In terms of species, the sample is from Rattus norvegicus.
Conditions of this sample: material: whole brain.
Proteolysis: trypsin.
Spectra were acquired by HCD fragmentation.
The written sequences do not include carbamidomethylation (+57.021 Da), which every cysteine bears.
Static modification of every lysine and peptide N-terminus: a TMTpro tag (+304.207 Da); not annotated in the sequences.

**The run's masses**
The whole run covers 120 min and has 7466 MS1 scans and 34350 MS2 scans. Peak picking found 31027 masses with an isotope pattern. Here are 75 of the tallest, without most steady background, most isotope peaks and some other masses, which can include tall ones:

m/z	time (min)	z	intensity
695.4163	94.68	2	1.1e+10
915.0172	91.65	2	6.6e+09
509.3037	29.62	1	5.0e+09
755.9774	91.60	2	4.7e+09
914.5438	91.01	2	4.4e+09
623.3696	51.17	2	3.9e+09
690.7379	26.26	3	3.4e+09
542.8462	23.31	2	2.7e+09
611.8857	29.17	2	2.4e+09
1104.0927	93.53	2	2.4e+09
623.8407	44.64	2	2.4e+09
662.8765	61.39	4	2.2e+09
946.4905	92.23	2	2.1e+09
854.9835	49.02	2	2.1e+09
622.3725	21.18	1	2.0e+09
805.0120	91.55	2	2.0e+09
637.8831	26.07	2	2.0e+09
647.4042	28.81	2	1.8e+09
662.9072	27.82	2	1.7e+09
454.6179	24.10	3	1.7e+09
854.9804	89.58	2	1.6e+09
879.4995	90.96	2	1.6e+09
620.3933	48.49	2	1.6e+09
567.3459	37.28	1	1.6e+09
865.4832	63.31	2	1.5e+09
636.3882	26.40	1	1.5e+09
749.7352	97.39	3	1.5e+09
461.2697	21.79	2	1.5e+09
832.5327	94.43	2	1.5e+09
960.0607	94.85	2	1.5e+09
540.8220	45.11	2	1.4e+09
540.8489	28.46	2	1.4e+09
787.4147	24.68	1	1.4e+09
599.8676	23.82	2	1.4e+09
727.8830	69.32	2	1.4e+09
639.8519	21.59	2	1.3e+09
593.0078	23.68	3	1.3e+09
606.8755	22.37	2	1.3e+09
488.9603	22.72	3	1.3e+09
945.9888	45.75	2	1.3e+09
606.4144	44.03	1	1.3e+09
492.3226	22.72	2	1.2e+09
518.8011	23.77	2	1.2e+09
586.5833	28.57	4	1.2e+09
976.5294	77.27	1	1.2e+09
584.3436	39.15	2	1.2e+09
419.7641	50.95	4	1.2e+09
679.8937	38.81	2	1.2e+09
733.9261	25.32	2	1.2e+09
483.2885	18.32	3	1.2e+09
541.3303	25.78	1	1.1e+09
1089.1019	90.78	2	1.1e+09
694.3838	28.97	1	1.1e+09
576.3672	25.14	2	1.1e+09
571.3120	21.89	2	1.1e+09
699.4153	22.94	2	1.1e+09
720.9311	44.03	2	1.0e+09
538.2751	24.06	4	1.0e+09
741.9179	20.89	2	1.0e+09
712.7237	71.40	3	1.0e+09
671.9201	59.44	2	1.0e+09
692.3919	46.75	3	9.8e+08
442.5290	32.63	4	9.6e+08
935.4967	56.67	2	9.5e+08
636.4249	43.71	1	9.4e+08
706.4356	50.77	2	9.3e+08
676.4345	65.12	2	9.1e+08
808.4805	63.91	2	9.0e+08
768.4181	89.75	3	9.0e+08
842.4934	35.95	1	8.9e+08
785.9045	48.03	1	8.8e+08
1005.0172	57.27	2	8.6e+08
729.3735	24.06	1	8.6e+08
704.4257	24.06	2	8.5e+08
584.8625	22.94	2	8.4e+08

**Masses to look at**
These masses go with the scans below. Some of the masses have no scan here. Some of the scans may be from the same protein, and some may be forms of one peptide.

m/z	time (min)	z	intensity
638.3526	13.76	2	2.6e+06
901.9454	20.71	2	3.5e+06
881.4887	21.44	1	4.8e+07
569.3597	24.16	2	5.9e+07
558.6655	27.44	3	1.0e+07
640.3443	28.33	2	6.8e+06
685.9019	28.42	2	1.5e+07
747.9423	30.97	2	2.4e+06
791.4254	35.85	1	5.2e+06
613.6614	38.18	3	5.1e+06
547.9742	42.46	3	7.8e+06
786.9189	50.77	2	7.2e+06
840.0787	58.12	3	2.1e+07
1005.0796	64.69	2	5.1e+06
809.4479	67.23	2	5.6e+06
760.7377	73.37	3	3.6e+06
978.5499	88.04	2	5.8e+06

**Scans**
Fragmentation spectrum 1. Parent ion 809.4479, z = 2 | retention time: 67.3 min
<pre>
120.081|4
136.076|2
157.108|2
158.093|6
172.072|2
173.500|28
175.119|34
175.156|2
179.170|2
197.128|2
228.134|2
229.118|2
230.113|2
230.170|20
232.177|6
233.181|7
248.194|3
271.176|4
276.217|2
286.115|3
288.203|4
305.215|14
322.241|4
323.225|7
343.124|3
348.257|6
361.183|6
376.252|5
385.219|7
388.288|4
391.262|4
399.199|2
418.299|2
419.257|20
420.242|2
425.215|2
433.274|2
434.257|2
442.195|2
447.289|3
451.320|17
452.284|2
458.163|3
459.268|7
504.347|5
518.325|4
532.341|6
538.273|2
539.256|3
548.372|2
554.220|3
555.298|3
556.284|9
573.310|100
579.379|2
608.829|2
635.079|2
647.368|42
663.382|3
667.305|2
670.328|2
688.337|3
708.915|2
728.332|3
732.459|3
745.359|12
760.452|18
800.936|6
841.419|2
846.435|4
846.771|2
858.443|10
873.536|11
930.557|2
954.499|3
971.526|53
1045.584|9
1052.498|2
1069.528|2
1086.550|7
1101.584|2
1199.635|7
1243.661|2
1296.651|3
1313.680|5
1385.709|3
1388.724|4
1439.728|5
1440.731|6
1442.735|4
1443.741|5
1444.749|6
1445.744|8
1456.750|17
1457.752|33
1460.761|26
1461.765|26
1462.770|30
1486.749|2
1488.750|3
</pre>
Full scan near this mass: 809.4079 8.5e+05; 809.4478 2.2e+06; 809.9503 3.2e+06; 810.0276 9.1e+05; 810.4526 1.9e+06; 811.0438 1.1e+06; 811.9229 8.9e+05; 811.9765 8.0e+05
Matched peaks: y1-H2O 157.108, y1-NH3 158.093, int(NG) 172.072, y1 175.119, int(NL) 228.134, int(LD) 229.118, y2-NH3 271.176, int(NGN) 286.115, y2 288.203, whole tag 305.215, y3-NH3 385.219, a1 391.262, int(NGNL) 399.199, b1 419.257, y4 459.268, a2 504.347, b2 532.341, y5-NH3 556.284, y5 573.310, b3 647.368, y6-H2O 670.328, y6 688.337, y7-NH3 728.332, a4 732.459, y7 745.359, b4 760.452, precursor-NH3(2+) 800.936, y8-NH3 841.419, y8 858.443, b5 873.536, b6 930.557, y9-NH3 954.499, y9 971.526, b7 1045.584, y10-NH3 1069.528, y10 1086.550, y11 1199.635
Top hit: NLDILGDNGNLR (confidence 0.99)
Another precursor seems to contribute: AAAIQAISLDADR [z=2] - y3 361.183, b2 447.289, b3 518.325, y10 1101.584, y12 1243.661

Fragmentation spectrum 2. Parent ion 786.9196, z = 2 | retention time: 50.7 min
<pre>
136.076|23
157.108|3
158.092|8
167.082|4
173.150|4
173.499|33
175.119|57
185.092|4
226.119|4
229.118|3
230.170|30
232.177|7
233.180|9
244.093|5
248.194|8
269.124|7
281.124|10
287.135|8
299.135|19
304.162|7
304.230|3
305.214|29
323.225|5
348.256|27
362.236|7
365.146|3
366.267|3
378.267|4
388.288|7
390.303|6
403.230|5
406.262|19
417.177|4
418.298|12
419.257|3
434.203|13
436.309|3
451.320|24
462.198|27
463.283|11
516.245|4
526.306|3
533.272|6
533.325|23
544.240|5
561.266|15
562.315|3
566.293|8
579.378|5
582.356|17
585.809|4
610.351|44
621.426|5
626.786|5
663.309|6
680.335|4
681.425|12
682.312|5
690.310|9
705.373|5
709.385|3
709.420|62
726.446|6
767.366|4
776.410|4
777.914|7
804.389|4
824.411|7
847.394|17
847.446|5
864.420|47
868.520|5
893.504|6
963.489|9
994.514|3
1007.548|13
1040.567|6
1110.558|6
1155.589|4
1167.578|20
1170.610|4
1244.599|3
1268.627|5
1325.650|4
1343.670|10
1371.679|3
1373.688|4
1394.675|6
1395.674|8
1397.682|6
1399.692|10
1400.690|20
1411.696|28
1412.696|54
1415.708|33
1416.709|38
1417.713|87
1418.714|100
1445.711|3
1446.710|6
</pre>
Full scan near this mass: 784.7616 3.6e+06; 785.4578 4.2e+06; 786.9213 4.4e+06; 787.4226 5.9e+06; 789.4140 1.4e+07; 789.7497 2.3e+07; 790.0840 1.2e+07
Matched peaks: imm(Y) 136.076, y1-H2O 157.108, y1-NH3 158.092, y1 175.119, int(PSN-H2O) 281.124, y2-NH3 287.135, int(PSN) 299.135, y2 304.162, whole tag 305.214, int(SNY) 365.146, a1 378.267, y3 403.230, b1 406.262, int(PSNY) 462.198, b2 463.283, int(PSNYV) 561.266, y4 566.293, a3 582.356, b3 610.351, y5-NH3 663.309, y5 680.335, a4 681.425, int(PSNYVE) 690.310, b4 709.420, y6 767.366, precursor-H2O(2+) 777.914, y7-NH3 847.394, y7 864.420, b6 893.504, y8 963.489, b7 1007.548, y9 1110.558, y10 1167.578, b8 1170.610
Top hit: TGFVPSNYVER (confidence 0.99)
Another precursor seems to contribute: LDGDAAFQK [z=2] - y1 451.320, b2 533.325, y2 579.378, b4 705.373, y3 726.446, b5 776.410, b6 847.446, y5 868.520, b7 994.514, y7 1040.567, y8 1155.589

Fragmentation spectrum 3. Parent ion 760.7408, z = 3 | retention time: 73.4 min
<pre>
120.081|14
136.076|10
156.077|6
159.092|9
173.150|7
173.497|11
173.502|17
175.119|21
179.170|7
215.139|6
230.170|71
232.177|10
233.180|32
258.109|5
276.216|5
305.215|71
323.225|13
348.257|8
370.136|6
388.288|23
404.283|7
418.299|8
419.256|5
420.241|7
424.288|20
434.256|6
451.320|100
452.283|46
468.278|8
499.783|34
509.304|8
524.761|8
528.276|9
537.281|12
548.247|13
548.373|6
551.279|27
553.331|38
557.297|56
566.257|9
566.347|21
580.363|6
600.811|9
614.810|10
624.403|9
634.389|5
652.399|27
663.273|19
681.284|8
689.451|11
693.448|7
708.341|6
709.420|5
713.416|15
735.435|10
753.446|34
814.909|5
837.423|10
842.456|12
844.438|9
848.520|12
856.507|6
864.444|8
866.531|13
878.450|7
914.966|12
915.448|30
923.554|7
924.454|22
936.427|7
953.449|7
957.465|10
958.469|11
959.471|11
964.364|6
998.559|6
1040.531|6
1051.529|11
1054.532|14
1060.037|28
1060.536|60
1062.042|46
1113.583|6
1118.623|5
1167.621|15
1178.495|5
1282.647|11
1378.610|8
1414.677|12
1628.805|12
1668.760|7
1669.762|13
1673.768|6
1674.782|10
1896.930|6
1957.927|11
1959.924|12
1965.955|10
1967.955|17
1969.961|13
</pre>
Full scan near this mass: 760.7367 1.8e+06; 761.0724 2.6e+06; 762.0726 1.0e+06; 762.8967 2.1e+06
Matched peaks: imm(F) 120.081, whole tag 305.215, a1 424.288, y1 451.320, b1 452.283, y5(2+) 499.783, int(DREF) 548.247, b2 553.331, y6(2+) 557.297, y2 566.347, y7(2+) 614.810, a3 624.403, b3-H2O 634.389, b3 652.399, y3 713.416, b4-H2O 735.435, b4 753.446, y11(2+) 814.909, y4 842.456, b5-H2O 848.520, y12(2+) 864.444, b5 866.531, y13(2+) 914.966, b13(2+) 915.448, b6 923.554, y5 998.559, y6 1113.583, b8 1167.621, b9 1282.647, y9 1414.677, y11 1628.805
Top hit: FTVTIGEDDREFDK (confidence 0.99)

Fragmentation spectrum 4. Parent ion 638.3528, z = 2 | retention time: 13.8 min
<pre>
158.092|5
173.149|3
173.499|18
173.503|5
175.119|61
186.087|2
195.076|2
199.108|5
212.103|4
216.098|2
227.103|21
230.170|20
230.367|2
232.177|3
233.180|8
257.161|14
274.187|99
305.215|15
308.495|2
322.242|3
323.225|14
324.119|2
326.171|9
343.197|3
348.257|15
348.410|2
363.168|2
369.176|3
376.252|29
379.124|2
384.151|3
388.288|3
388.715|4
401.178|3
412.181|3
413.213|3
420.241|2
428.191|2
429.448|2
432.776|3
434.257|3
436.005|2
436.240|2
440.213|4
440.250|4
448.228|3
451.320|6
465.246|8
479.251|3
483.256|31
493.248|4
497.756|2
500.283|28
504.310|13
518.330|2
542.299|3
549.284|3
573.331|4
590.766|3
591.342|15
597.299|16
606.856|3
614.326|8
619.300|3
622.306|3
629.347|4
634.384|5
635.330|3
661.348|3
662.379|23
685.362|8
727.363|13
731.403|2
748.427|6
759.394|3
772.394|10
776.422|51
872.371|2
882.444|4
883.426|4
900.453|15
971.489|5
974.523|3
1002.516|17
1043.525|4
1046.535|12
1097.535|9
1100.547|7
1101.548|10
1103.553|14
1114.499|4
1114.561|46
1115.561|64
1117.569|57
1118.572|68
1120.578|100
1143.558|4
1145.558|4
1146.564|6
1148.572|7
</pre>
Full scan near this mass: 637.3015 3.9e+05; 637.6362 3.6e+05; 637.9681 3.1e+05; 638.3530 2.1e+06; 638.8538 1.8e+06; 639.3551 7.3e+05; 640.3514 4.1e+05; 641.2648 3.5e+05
Matched peaks: y1-NH3 158.092, y1 175.119, int(AN) 186.087, int(PE-CO) 199.108, int(NP) 212.103, int(QS) 216.098, int(PE) 227.103, y2-NH3 257.161, y2 274.187, whole tag 305.215, int(PEV) 326.171, a1 348.257, b1 376.252, int(QSAN) 401.178, int(ANPE) 412.181, int(NPEV) 440.213, y4-NH3 483.256, y4 500.283, b2 504.310, b3-H2O 573.331, b3 591.342, y5-NH3 597.299, y5 614.326, precursor-H2O(2+) 629.347, a4 634.384, b4 662.379, y6 685.362, a5 748.427, b5-NH3 759.394, y7 772.394, b5 776.422, y8-H2O 882.444, y8-NH3 883.426, y8 900.453, a7 974.523, b7 1002.516
Top hit: AQSANPEVR (confidence 0.99)

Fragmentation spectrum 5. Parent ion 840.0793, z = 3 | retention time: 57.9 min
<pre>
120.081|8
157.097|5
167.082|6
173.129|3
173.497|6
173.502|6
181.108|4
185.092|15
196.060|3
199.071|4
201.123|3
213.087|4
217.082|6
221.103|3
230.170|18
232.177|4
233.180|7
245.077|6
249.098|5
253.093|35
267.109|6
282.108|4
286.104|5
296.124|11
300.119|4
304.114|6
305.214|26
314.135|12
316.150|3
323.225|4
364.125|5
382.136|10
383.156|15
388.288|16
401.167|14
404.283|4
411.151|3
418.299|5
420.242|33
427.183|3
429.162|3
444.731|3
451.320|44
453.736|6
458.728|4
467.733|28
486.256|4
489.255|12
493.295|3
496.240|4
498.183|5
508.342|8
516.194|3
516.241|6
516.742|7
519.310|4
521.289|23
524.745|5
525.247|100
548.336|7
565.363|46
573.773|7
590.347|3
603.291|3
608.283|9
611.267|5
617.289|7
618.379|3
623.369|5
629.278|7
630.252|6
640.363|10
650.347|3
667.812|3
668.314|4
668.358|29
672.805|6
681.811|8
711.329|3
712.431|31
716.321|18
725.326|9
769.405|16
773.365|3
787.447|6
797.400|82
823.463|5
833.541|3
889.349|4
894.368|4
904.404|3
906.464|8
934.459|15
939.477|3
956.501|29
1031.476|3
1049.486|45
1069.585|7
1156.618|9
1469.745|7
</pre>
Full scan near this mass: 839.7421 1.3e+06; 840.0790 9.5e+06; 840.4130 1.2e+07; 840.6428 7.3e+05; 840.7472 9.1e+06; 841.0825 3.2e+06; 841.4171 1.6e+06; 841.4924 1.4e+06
Matched peaks: imm(F) 120.081, int(PS-CO) 157.097, int(PS-H2O) 167.082, int(SI-CO) 173.129, int(PS) 185.092, int(SE-H2O) 199.071, int(SI) 201.123, int(DP) 213.087, int(SE) 217.082, int(DE) 245.077, int(EH-H2O) 249.098, int(HD) 253.093, int(EH) 267.109, int(DPS-H2O) 282.108, int(SES-H2O) 286.104, int(PSE-H2O) 296.124, int(DPS) 300.119, int(SES) 304.114, whole tag 305.214, int(PSE) 314.135, int(SID) 316.150, int(EHD-H2O) 364.125, int(EHD) 382.136, int(PSES) 401.167, b1 420.242, int(DPSE) 429.162, y1 451.320, b5-H2O(2+) 458.728, b5(2+) 467.733, a2 493.295, b6-H2O(2+) 516.241, b6-H2O(2+) isotope 516.742, b2 521.289, b6(2+) 525.247, y2-NH3 548.336, y2 565.363, b7(2+) 573.773, b8-H2O(2+) 608.283, b8(2+) 617.289, int(PSESID) 629.278, a3 640.363, b3-H2O 650.347, b3 668.358, b9-H2O(2+) 672.805, b9(2+) 681.811, y3 712.431, b10-H2O(2+) 716.321, b10(2+) 725.326, a4 769.405, b4 797.400, y4-H2O 823.463, a5 906.464, b5 934.459, y5-NH3 939.477, y5 956.501, b6-H2O 1031.476, b6 1049.486, y6 1069.585, y7 1156.618, y10 1469.745
Top hit: DTFEHDPSESIDEFNK (confidence 0.99)

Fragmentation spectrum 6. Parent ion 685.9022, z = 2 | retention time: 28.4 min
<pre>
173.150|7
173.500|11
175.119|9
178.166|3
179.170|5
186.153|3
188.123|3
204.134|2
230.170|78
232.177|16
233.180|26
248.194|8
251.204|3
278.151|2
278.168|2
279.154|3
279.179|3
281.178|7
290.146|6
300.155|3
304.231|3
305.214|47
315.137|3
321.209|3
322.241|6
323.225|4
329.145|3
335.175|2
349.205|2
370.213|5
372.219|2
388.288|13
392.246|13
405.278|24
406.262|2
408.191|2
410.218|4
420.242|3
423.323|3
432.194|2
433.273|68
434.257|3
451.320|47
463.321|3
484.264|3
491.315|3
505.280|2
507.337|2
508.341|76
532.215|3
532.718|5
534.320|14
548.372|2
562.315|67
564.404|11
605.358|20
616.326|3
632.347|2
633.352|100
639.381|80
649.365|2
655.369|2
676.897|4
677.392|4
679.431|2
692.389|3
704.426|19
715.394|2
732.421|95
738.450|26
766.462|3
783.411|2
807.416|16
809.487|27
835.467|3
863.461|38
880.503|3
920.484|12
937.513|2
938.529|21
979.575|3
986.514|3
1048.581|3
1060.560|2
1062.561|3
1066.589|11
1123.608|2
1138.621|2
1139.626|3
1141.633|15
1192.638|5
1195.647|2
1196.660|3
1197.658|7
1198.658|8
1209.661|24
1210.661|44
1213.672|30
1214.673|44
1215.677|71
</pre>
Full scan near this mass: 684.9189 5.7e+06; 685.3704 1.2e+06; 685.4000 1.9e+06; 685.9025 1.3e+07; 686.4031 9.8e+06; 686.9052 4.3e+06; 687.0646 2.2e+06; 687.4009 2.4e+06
Matched peaks: int(EAV) 300.155, whole tag 305.214, a1 405.278, b1 433.273, y1 451.320, y2-NH3 491.315, y2 508.341, a2 534.320, b2 562.315, a3 605.358, b3-NH3 616.326, b3 633.352, y3 639.381, precursor-H2O(2+) 676.897, precursor-NH3(2+) 677.392, a4 704.426, b4-NH3 715.394, b4 732.421, y4 738.450, y5 809.487, a5 835.467, b5 863.461, b6 920.484, y6 938.529
Top hit: QEAVMGK (confidence 0.99)

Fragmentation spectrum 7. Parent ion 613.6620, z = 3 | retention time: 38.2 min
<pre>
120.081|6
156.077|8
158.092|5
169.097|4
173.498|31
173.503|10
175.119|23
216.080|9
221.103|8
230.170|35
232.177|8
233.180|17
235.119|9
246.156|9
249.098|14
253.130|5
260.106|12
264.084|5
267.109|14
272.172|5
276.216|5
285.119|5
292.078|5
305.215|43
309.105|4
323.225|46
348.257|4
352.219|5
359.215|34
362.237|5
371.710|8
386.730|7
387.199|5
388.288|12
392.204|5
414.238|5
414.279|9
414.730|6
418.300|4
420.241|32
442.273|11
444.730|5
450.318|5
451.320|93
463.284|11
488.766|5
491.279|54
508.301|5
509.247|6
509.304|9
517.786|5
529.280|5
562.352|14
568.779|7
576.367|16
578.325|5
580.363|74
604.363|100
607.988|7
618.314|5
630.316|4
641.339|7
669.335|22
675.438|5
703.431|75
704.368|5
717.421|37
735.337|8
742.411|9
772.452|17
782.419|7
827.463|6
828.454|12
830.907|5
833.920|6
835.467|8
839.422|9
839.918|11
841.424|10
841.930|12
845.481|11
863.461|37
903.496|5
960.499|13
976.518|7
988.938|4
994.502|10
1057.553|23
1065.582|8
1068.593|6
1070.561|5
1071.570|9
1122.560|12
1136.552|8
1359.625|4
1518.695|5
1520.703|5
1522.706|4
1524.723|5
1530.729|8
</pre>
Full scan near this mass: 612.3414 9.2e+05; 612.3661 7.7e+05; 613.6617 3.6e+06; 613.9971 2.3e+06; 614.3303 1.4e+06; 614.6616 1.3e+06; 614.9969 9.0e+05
Matched peaks: int(HE-H2O) 249.098, int(VC) 260.106, int(CM-CO) 264.084, int(HE) 267.109, int(CM) 292.078, whole tag 305.215, y3(2+) 359.215, y4-H2O(2+) 414.238, y4-NH3(2+) 414.730, b1 420.241, y1 451.320, a2 463.284, y5(2+) 488.766, b2 491.279, y2-H2O 562.352, y6(2+) 568.779, a3 576.367, y2 580.363, b3 604.363, precursor-NH3(3+) 607.988, y7(2+) 618.314, b8(2+) 630.316, a4 675.438, b4 703.431, y3 717.421, y4-H2O 827.463, y4-NH3 828.454, a5 835.467, y4 845.481, b5 863.461, y5 976.518, b6 994.502, b7 1122.560, y6 1136.552
Top hit: DAIVCMQHEK (confidence 0.99)

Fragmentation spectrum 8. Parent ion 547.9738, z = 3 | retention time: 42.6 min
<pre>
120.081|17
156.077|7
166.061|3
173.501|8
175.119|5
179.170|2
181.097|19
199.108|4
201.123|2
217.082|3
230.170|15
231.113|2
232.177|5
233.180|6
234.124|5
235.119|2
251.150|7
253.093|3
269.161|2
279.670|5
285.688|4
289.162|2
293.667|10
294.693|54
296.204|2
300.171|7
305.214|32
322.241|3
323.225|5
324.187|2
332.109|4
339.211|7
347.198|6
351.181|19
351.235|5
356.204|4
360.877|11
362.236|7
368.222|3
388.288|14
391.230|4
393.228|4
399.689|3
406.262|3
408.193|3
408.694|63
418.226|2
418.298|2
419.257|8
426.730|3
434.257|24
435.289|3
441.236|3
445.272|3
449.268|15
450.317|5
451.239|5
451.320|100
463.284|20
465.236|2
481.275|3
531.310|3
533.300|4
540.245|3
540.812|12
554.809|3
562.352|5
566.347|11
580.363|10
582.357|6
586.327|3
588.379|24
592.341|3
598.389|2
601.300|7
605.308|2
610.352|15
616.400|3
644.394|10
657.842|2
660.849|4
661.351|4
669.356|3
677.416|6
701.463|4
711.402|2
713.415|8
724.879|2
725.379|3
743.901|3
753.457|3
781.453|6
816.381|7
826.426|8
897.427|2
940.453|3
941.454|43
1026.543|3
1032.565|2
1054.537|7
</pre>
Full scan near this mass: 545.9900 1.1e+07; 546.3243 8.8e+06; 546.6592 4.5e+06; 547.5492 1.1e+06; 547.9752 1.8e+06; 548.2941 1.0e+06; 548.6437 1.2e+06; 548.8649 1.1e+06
Matched peaks: imm(F) 120.081, y2(2+) 294.693, whole tag 305.214, int(TDD) 332.109, y3(2+) 351.235, b1 362.236, a2 435.289, b2-H2O 445.272, y1 451.320, b2 463.284, a3 582.357, y2 588.379, b3-H2O 592.341, b3 610.352, y3 701.463, b4 711.402, b5 826.426, b6 941.454, a7 1026.543, y6 1032.565, b7 1054.537
Top hit: GTFTDDLHK (confidence 0.99)

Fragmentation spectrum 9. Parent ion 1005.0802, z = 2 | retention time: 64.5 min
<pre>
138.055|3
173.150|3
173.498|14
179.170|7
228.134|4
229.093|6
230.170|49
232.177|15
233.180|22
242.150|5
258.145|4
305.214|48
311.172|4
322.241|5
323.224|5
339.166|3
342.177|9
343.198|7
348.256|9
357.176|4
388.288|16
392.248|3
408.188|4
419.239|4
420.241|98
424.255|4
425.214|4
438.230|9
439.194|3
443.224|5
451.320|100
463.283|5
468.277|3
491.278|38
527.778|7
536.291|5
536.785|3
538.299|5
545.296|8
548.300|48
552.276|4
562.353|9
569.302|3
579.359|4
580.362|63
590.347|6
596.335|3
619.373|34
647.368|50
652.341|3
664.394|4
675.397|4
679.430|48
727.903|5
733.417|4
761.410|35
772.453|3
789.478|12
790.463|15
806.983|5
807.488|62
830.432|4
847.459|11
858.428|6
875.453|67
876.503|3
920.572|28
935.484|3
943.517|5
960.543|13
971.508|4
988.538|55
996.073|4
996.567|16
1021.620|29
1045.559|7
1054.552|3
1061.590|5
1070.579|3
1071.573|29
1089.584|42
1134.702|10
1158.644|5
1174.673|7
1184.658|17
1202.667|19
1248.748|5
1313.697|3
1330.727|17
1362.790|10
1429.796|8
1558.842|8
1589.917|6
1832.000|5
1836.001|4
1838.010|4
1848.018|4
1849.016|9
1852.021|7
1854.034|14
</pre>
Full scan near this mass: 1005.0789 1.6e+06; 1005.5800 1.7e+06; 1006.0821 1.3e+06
Matched peaks: int(NL) 228.134, int(NN) 229.093, int(IQ) 242.150, whole tag 305.214, int(QVE-H2O) 339.166, int(NNL) 342.177, int(TIQ) 343.198, int(QVE) 357.176, a1 392.248, b1 420.241, int(NNLT) 443.224, y1 451.320, a2 463.283, b2 491.278, b3 548.300, y2-H2O 562.353, y2 580.362, a4 619.373, b4 647.368, y3 679.430, a5 733.417, b5 761.410, y4-H2O 789.478, y4-NH3 790.463, y4 807.488, a6 847.459, b6-NH3 858.428, b6 875.453, y5 920.572, a7 960.543, b7-NH3 971.508, b7 988.538, precursor-H2O(2+) 996.073, precursor-NH3(2+) 996.567, y6 1021.620, a8 1061.590, b8-H2O 1071.573, b8 1089.584, y7 1134.702, a9 1174.673, b9-H2O 1184.658, b9 1202.667, y8 1248.748, b10-NH3 1313.697, b10 1330.727, y9 1362.790, b11 1429.796, b12 1558.842, y12 1589.917
Top hit: DAGVNNLTIQVEK (confidence 0.99)

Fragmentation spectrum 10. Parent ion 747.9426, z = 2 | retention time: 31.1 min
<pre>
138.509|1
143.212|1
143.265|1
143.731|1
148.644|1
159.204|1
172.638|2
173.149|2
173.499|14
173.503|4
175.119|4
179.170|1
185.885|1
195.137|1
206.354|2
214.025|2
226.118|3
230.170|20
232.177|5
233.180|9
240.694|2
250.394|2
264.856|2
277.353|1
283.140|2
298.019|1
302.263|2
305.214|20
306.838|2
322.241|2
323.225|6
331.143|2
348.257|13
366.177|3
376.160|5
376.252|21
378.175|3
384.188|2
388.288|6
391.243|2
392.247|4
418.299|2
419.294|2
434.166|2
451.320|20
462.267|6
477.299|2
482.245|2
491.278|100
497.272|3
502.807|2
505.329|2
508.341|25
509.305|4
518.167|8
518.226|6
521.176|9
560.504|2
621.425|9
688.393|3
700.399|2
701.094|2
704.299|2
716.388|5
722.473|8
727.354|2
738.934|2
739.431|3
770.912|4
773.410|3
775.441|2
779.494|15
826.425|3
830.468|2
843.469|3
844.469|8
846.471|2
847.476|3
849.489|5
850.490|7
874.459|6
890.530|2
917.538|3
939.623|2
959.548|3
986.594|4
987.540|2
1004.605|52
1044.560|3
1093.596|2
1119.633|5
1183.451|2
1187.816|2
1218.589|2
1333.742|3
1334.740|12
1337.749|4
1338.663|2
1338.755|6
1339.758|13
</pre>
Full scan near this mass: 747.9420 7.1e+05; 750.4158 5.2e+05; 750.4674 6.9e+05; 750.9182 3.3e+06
Matched peaks: int(PQ) 226.118, int(PQG) 283.140, whole tag 305.214, a1 348.257, b1 376.252, int(PQGT) 384.188, y1 451.320, b2 491.278, int(PQGTL) 497.272, y7(2+) 502.807, y2 508.341, y3 621.425, a4 688.393, b4 716.388, y4 722.473, precursor-H2O(2+) 738.934, precursor-NH3(2+) 739.431, b5 773.410, y5 779.494, b6 874.459, y6-NH3 890.530, a7 959.548, y7-H2O 986.594, b7 987.540, y7 1004.605, b8 1044.560, y8 1119.633
Top hit: ADPQGTLGK (confidence 0.99)

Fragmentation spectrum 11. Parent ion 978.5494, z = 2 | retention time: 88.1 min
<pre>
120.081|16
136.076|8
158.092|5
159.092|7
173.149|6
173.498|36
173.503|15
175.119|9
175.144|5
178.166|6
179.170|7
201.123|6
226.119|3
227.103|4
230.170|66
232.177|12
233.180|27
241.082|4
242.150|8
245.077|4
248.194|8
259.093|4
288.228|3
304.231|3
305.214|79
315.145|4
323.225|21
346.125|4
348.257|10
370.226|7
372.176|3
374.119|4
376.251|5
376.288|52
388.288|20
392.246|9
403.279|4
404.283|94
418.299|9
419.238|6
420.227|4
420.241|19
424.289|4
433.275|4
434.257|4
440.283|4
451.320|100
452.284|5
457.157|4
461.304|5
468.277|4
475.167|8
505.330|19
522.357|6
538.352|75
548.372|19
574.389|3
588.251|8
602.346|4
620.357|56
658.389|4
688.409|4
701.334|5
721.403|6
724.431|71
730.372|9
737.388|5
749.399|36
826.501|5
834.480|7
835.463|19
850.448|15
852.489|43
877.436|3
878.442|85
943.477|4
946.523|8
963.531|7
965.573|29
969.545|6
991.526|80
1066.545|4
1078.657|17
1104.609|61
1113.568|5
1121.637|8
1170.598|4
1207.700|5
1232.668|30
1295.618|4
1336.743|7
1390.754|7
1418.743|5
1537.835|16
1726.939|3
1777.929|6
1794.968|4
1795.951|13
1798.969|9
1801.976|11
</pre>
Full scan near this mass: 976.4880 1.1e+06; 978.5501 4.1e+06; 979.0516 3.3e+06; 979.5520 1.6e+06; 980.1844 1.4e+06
Matched peaks: imm(W) 159.092, int(EE-H2O) 241.082, int(LQ) 242.150, int(DE) 245.077, int(EE) 259.093, whole tag 305.214, int(QW) 315.145, int(TDE) 346.125, int(EEL) 372.176, int(DEE) 374.119, a1 376.288, b1 404.283, y1 451.320, int(TDEE) 475.167, b2 505.330, y2 538.352, b3-H2O 602.346, b3 620.357, a4 721.403, y3 724.431, b4 749.399, y4-H2O 834.480, y4-NH3 835.463, a5 850.448, y4 852.489, b5 878.442, a6 963.531, y5 965.573, precursor-H2O(2+) 969.545, b6 991.526, y6 1078.657, b7 1104.609, y7 1207.700, b8 1232.668, y8 1336.743, a9 1390.754, b9 1418.743
Top hit: VTDEELLQWSK (confidence 0.99)

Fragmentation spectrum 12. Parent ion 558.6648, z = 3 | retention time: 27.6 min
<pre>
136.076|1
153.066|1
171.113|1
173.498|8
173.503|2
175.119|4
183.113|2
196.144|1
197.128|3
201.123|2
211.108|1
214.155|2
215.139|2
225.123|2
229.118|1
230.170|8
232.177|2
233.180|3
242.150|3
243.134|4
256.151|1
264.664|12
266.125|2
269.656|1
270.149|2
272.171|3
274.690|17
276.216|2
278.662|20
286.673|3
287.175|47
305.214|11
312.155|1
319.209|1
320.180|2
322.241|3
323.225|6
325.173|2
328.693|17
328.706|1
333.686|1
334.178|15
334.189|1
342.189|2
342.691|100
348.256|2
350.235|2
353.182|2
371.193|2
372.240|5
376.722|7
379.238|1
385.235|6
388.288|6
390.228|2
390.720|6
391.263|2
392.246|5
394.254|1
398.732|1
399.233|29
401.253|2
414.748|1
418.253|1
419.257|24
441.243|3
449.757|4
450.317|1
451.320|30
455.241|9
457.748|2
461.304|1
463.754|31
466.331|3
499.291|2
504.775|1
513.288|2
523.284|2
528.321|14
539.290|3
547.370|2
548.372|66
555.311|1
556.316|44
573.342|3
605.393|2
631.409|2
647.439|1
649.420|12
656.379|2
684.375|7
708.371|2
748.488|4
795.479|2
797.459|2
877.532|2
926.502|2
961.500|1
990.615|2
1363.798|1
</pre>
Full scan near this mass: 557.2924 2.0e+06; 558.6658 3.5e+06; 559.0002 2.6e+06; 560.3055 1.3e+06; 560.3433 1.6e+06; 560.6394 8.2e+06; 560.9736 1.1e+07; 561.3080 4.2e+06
Matched peaks: int(VT-H2O) 183.113, int(VT) 201.123, int(EV-H2O) 211.108, int(QL-CO) 214.155, int(LE-CO) 215.139, int(LE-H2O) 225.123, int(EV) 229.118, int(QL) 242.150, int(LE) 243.134, int(HQ) 266.125, b2-H2O(2+) 269.656, b2-NH3(2+) 270.149, y2(2+) 274.690, b2(2+) 278.662, whole tag 305.214, b3-H2O(2+) 333.686, b3-NH3(2+) 334.178, b3(2+) 342.691, int(QLE-H2O) 353.182, int(QLE) 371.193, b4-H2O(2+) 390.228, b4-NH3(2+) 390.720, a1 391.263, b4(2+) 399.233, b1 419.257, y1 451.320, b5-NH3(2+) 455.241, b5(2+) 463.754, b6-NH3(2+) 504.775, b6(2+) 513.288, a2 528.321, b2-NH3 539.290, y2 548.372, b2 556.316, y3-H2O 631.409, y3 649.420, a3 656.379, b3 684.375, y4 748.488, b4 797.459, y5 877.532, b5 926.502, y6 990.615
Top hit: NHQLEVTPK (confidence 0.99)

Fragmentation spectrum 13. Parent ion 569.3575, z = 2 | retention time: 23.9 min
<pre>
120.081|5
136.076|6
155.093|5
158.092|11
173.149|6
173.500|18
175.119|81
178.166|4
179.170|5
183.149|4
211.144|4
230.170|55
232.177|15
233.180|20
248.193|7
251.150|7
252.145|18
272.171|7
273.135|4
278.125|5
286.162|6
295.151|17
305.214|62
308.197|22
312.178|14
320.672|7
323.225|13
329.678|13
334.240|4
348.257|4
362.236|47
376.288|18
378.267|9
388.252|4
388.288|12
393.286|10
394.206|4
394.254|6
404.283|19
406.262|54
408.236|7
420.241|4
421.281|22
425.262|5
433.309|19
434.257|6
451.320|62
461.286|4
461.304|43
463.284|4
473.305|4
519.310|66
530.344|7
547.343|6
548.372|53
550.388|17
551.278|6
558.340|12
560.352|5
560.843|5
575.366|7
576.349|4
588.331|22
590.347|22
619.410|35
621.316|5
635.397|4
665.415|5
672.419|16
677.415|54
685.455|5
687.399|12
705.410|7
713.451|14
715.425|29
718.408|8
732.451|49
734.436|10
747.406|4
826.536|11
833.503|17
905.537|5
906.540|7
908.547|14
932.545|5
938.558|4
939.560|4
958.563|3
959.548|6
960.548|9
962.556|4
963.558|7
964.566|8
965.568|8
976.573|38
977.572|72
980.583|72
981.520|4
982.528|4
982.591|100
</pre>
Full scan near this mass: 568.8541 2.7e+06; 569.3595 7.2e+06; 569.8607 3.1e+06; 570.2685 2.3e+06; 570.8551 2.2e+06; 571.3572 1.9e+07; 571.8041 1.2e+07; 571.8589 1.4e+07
Matched peaks: y1-NH3 158.092, y1 175.119, y2-NH3 295.151, whole tag 305.214, y2 312.178, a1 378.267, b1 406.262, y3-NH3 408.236, y3 425.262, precursor-H2O(2+) 560.352, precursor-NH3(2+) 560.843, y5 635.397, a4 685.455, b4 713.451, y6-NH3 715.425, y6 732.451, b5 826.536
Top hit: TPPIIHR (confidence 0.95)

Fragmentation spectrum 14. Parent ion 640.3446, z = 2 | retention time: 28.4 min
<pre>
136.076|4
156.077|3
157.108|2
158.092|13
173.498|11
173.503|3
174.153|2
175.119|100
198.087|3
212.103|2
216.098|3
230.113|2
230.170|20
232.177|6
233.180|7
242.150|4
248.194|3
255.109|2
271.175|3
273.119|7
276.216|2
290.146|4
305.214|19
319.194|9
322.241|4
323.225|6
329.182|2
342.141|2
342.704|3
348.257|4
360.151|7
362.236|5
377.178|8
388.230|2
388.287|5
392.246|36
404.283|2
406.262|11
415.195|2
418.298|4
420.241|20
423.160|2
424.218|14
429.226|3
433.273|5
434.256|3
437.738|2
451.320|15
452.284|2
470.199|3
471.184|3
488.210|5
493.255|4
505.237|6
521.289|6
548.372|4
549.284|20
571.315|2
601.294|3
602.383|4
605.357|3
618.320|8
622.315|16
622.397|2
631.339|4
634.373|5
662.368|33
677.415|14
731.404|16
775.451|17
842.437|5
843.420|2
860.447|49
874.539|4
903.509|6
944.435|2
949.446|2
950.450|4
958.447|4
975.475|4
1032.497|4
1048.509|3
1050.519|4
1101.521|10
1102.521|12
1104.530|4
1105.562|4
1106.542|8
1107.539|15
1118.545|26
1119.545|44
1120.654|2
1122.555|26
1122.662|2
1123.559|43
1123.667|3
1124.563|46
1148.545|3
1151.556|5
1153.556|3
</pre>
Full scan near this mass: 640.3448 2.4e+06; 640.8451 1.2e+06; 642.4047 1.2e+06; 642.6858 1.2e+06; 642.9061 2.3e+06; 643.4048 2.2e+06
Matched peaks: y1-H2O 157.108, y1-NH3 158.092, y1 175.119, int(QS-H2O) 198.087, int(QS) 216.098, int(LQ) 242.150, y2-NH3 273.119, y2 290.146, whole tag 305.214, int(LQS) 329.182, y3-NH3 360.151, y3 377.178, a1 392.246, b1 420.241, y4-NH3 488.210, y4 505.237, a2 521.289, b2 549.284, y5-NH3 601.294, y5 618.320, precursor-H2O(2+) 631.339, a3 634.373, b3 662.368, y6 731.404, b4 775.451, y7-H2O 842.437, y7-NH3 843.420, y7 860.447, b5 903.509, b7 1105.562
Top hit: DELLQSDR (confidence 0.99)

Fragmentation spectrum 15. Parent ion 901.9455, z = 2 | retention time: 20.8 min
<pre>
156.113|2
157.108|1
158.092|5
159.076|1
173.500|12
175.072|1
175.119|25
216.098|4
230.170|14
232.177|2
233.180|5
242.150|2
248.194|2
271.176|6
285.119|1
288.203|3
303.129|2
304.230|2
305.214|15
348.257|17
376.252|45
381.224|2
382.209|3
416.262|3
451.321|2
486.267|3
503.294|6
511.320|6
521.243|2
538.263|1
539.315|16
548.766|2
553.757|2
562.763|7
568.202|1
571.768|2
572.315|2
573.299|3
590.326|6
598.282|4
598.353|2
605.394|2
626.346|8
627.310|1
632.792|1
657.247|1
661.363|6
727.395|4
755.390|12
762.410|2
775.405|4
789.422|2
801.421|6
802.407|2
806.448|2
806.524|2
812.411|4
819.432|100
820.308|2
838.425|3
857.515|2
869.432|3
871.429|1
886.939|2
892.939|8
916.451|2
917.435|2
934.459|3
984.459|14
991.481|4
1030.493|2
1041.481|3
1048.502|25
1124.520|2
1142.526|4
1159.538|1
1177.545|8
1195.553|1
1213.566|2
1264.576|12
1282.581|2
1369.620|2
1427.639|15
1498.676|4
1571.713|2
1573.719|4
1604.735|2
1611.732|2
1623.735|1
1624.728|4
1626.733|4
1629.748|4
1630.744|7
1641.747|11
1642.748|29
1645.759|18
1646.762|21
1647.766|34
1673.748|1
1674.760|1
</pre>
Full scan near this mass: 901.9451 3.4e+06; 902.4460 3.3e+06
Matched peaks: y1-H2O 157.108, y1-NH3 158.092, int(GT) 159.076, int(SS) 175.072, y1 175.119, int(SQ) 216.098, int(QI) 242.150, y2-NH3 271.176, int(SSQ-H2O) 285.119, y2 288.203, int(SSQ) 303.129, whole tag 305.214, a1 348.257, b1 376.252, y3 416.262, y4-NH3 486.267, y4 503.294, a2 511.320, b2 539.315, y5-H2O 572.315, y5-NH3 573.299, y5 590.326, a3 598.353, b3 626.346, y13(2+) 632.792, y6 661.363, a4 727.395, b4 755.390, y7 762.410, y8-H2O 801.421, y8-NH3 802.407, b5 812.411, y8 819.432, b6 869.432, precursor-H2O(2+) 892.939, y9-H2O 916.451, y9-NH3 917.435, y9 934.459, b7 984.459, y10 991.481, y11-H2O 1030.493, b8 1041.481, y11 1048.502, b9-H2O 1124.520, b9 1142.526, y12-H2O 1159.538, y12 1177.545, b10-H2O 1195.553, b10 1213.566, y13 1264.576, b11-H2O 1282.581, b12-H2O 1369.620, y14 1427.639, b14-NH3 1611.732
Top hit: AYSEGGDGTASSQIR (confidence 0.99)

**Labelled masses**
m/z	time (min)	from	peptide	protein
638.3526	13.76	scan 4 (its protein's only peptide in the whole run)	AQSANPEVR	Gpc5 (rests on one peptide)
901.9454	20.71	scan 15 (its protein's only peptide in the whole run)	AYSEGGDGTASSQIR	Cntn5 (rests on one peptide)
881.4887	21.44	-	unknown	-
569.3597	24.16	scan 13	TPPIIHR	Wnk2
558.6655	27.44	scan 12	NHQLEVTPK	Taok3
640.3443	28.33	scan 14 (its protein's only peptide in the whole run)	DELLQSDR	Alg1 (rests on one peptide)
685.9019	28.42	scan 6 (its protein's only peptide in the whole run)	QEAVMGK	Traf3 (rests on one peptide)
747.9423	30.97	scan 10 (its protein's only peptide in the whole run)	ADPQGTLGK	Eppk1 (rests on one peptide)
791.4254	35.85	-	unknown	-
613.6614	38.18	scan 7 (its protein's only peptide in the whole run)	DAIVCMQHEK	Rb1cc1 (rests on one peptide)
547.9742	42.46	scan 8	GTFTDDLHK	Wnk2
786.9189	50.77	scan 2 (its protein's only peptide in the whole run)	TGFVPSNYVER	Nck1 (rests on one peptide)
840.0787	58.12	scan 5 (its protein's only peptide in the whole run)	DTFEHDPSESIDEFNK	Bclaf1 (rests on one peptide)
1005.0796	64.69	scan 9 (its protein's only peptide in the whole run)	DAGVNNLTIQVEK	Slc30a5 (rests on one peptide)
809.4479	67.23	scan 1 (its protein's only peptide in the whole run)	NLDILGDNGNLR	Jakmip1 (rests on one peptide)
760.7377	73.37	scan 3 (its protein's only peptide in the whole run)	FTVTIGEDDREFDK	Zc3h18 (rests on one peptide)
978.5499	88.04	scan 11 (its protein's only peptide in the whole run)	VTDEELLQWSK	Ccdc85a (rests on one peptide)

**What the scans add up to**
- Scans 8 and 13: 2 peptides of non-specific serine/threonine protein kinase (Wnk2, A0A0G2KAS8). These scans cover residues 316-322 and 2061-2069 of its 2153 residues.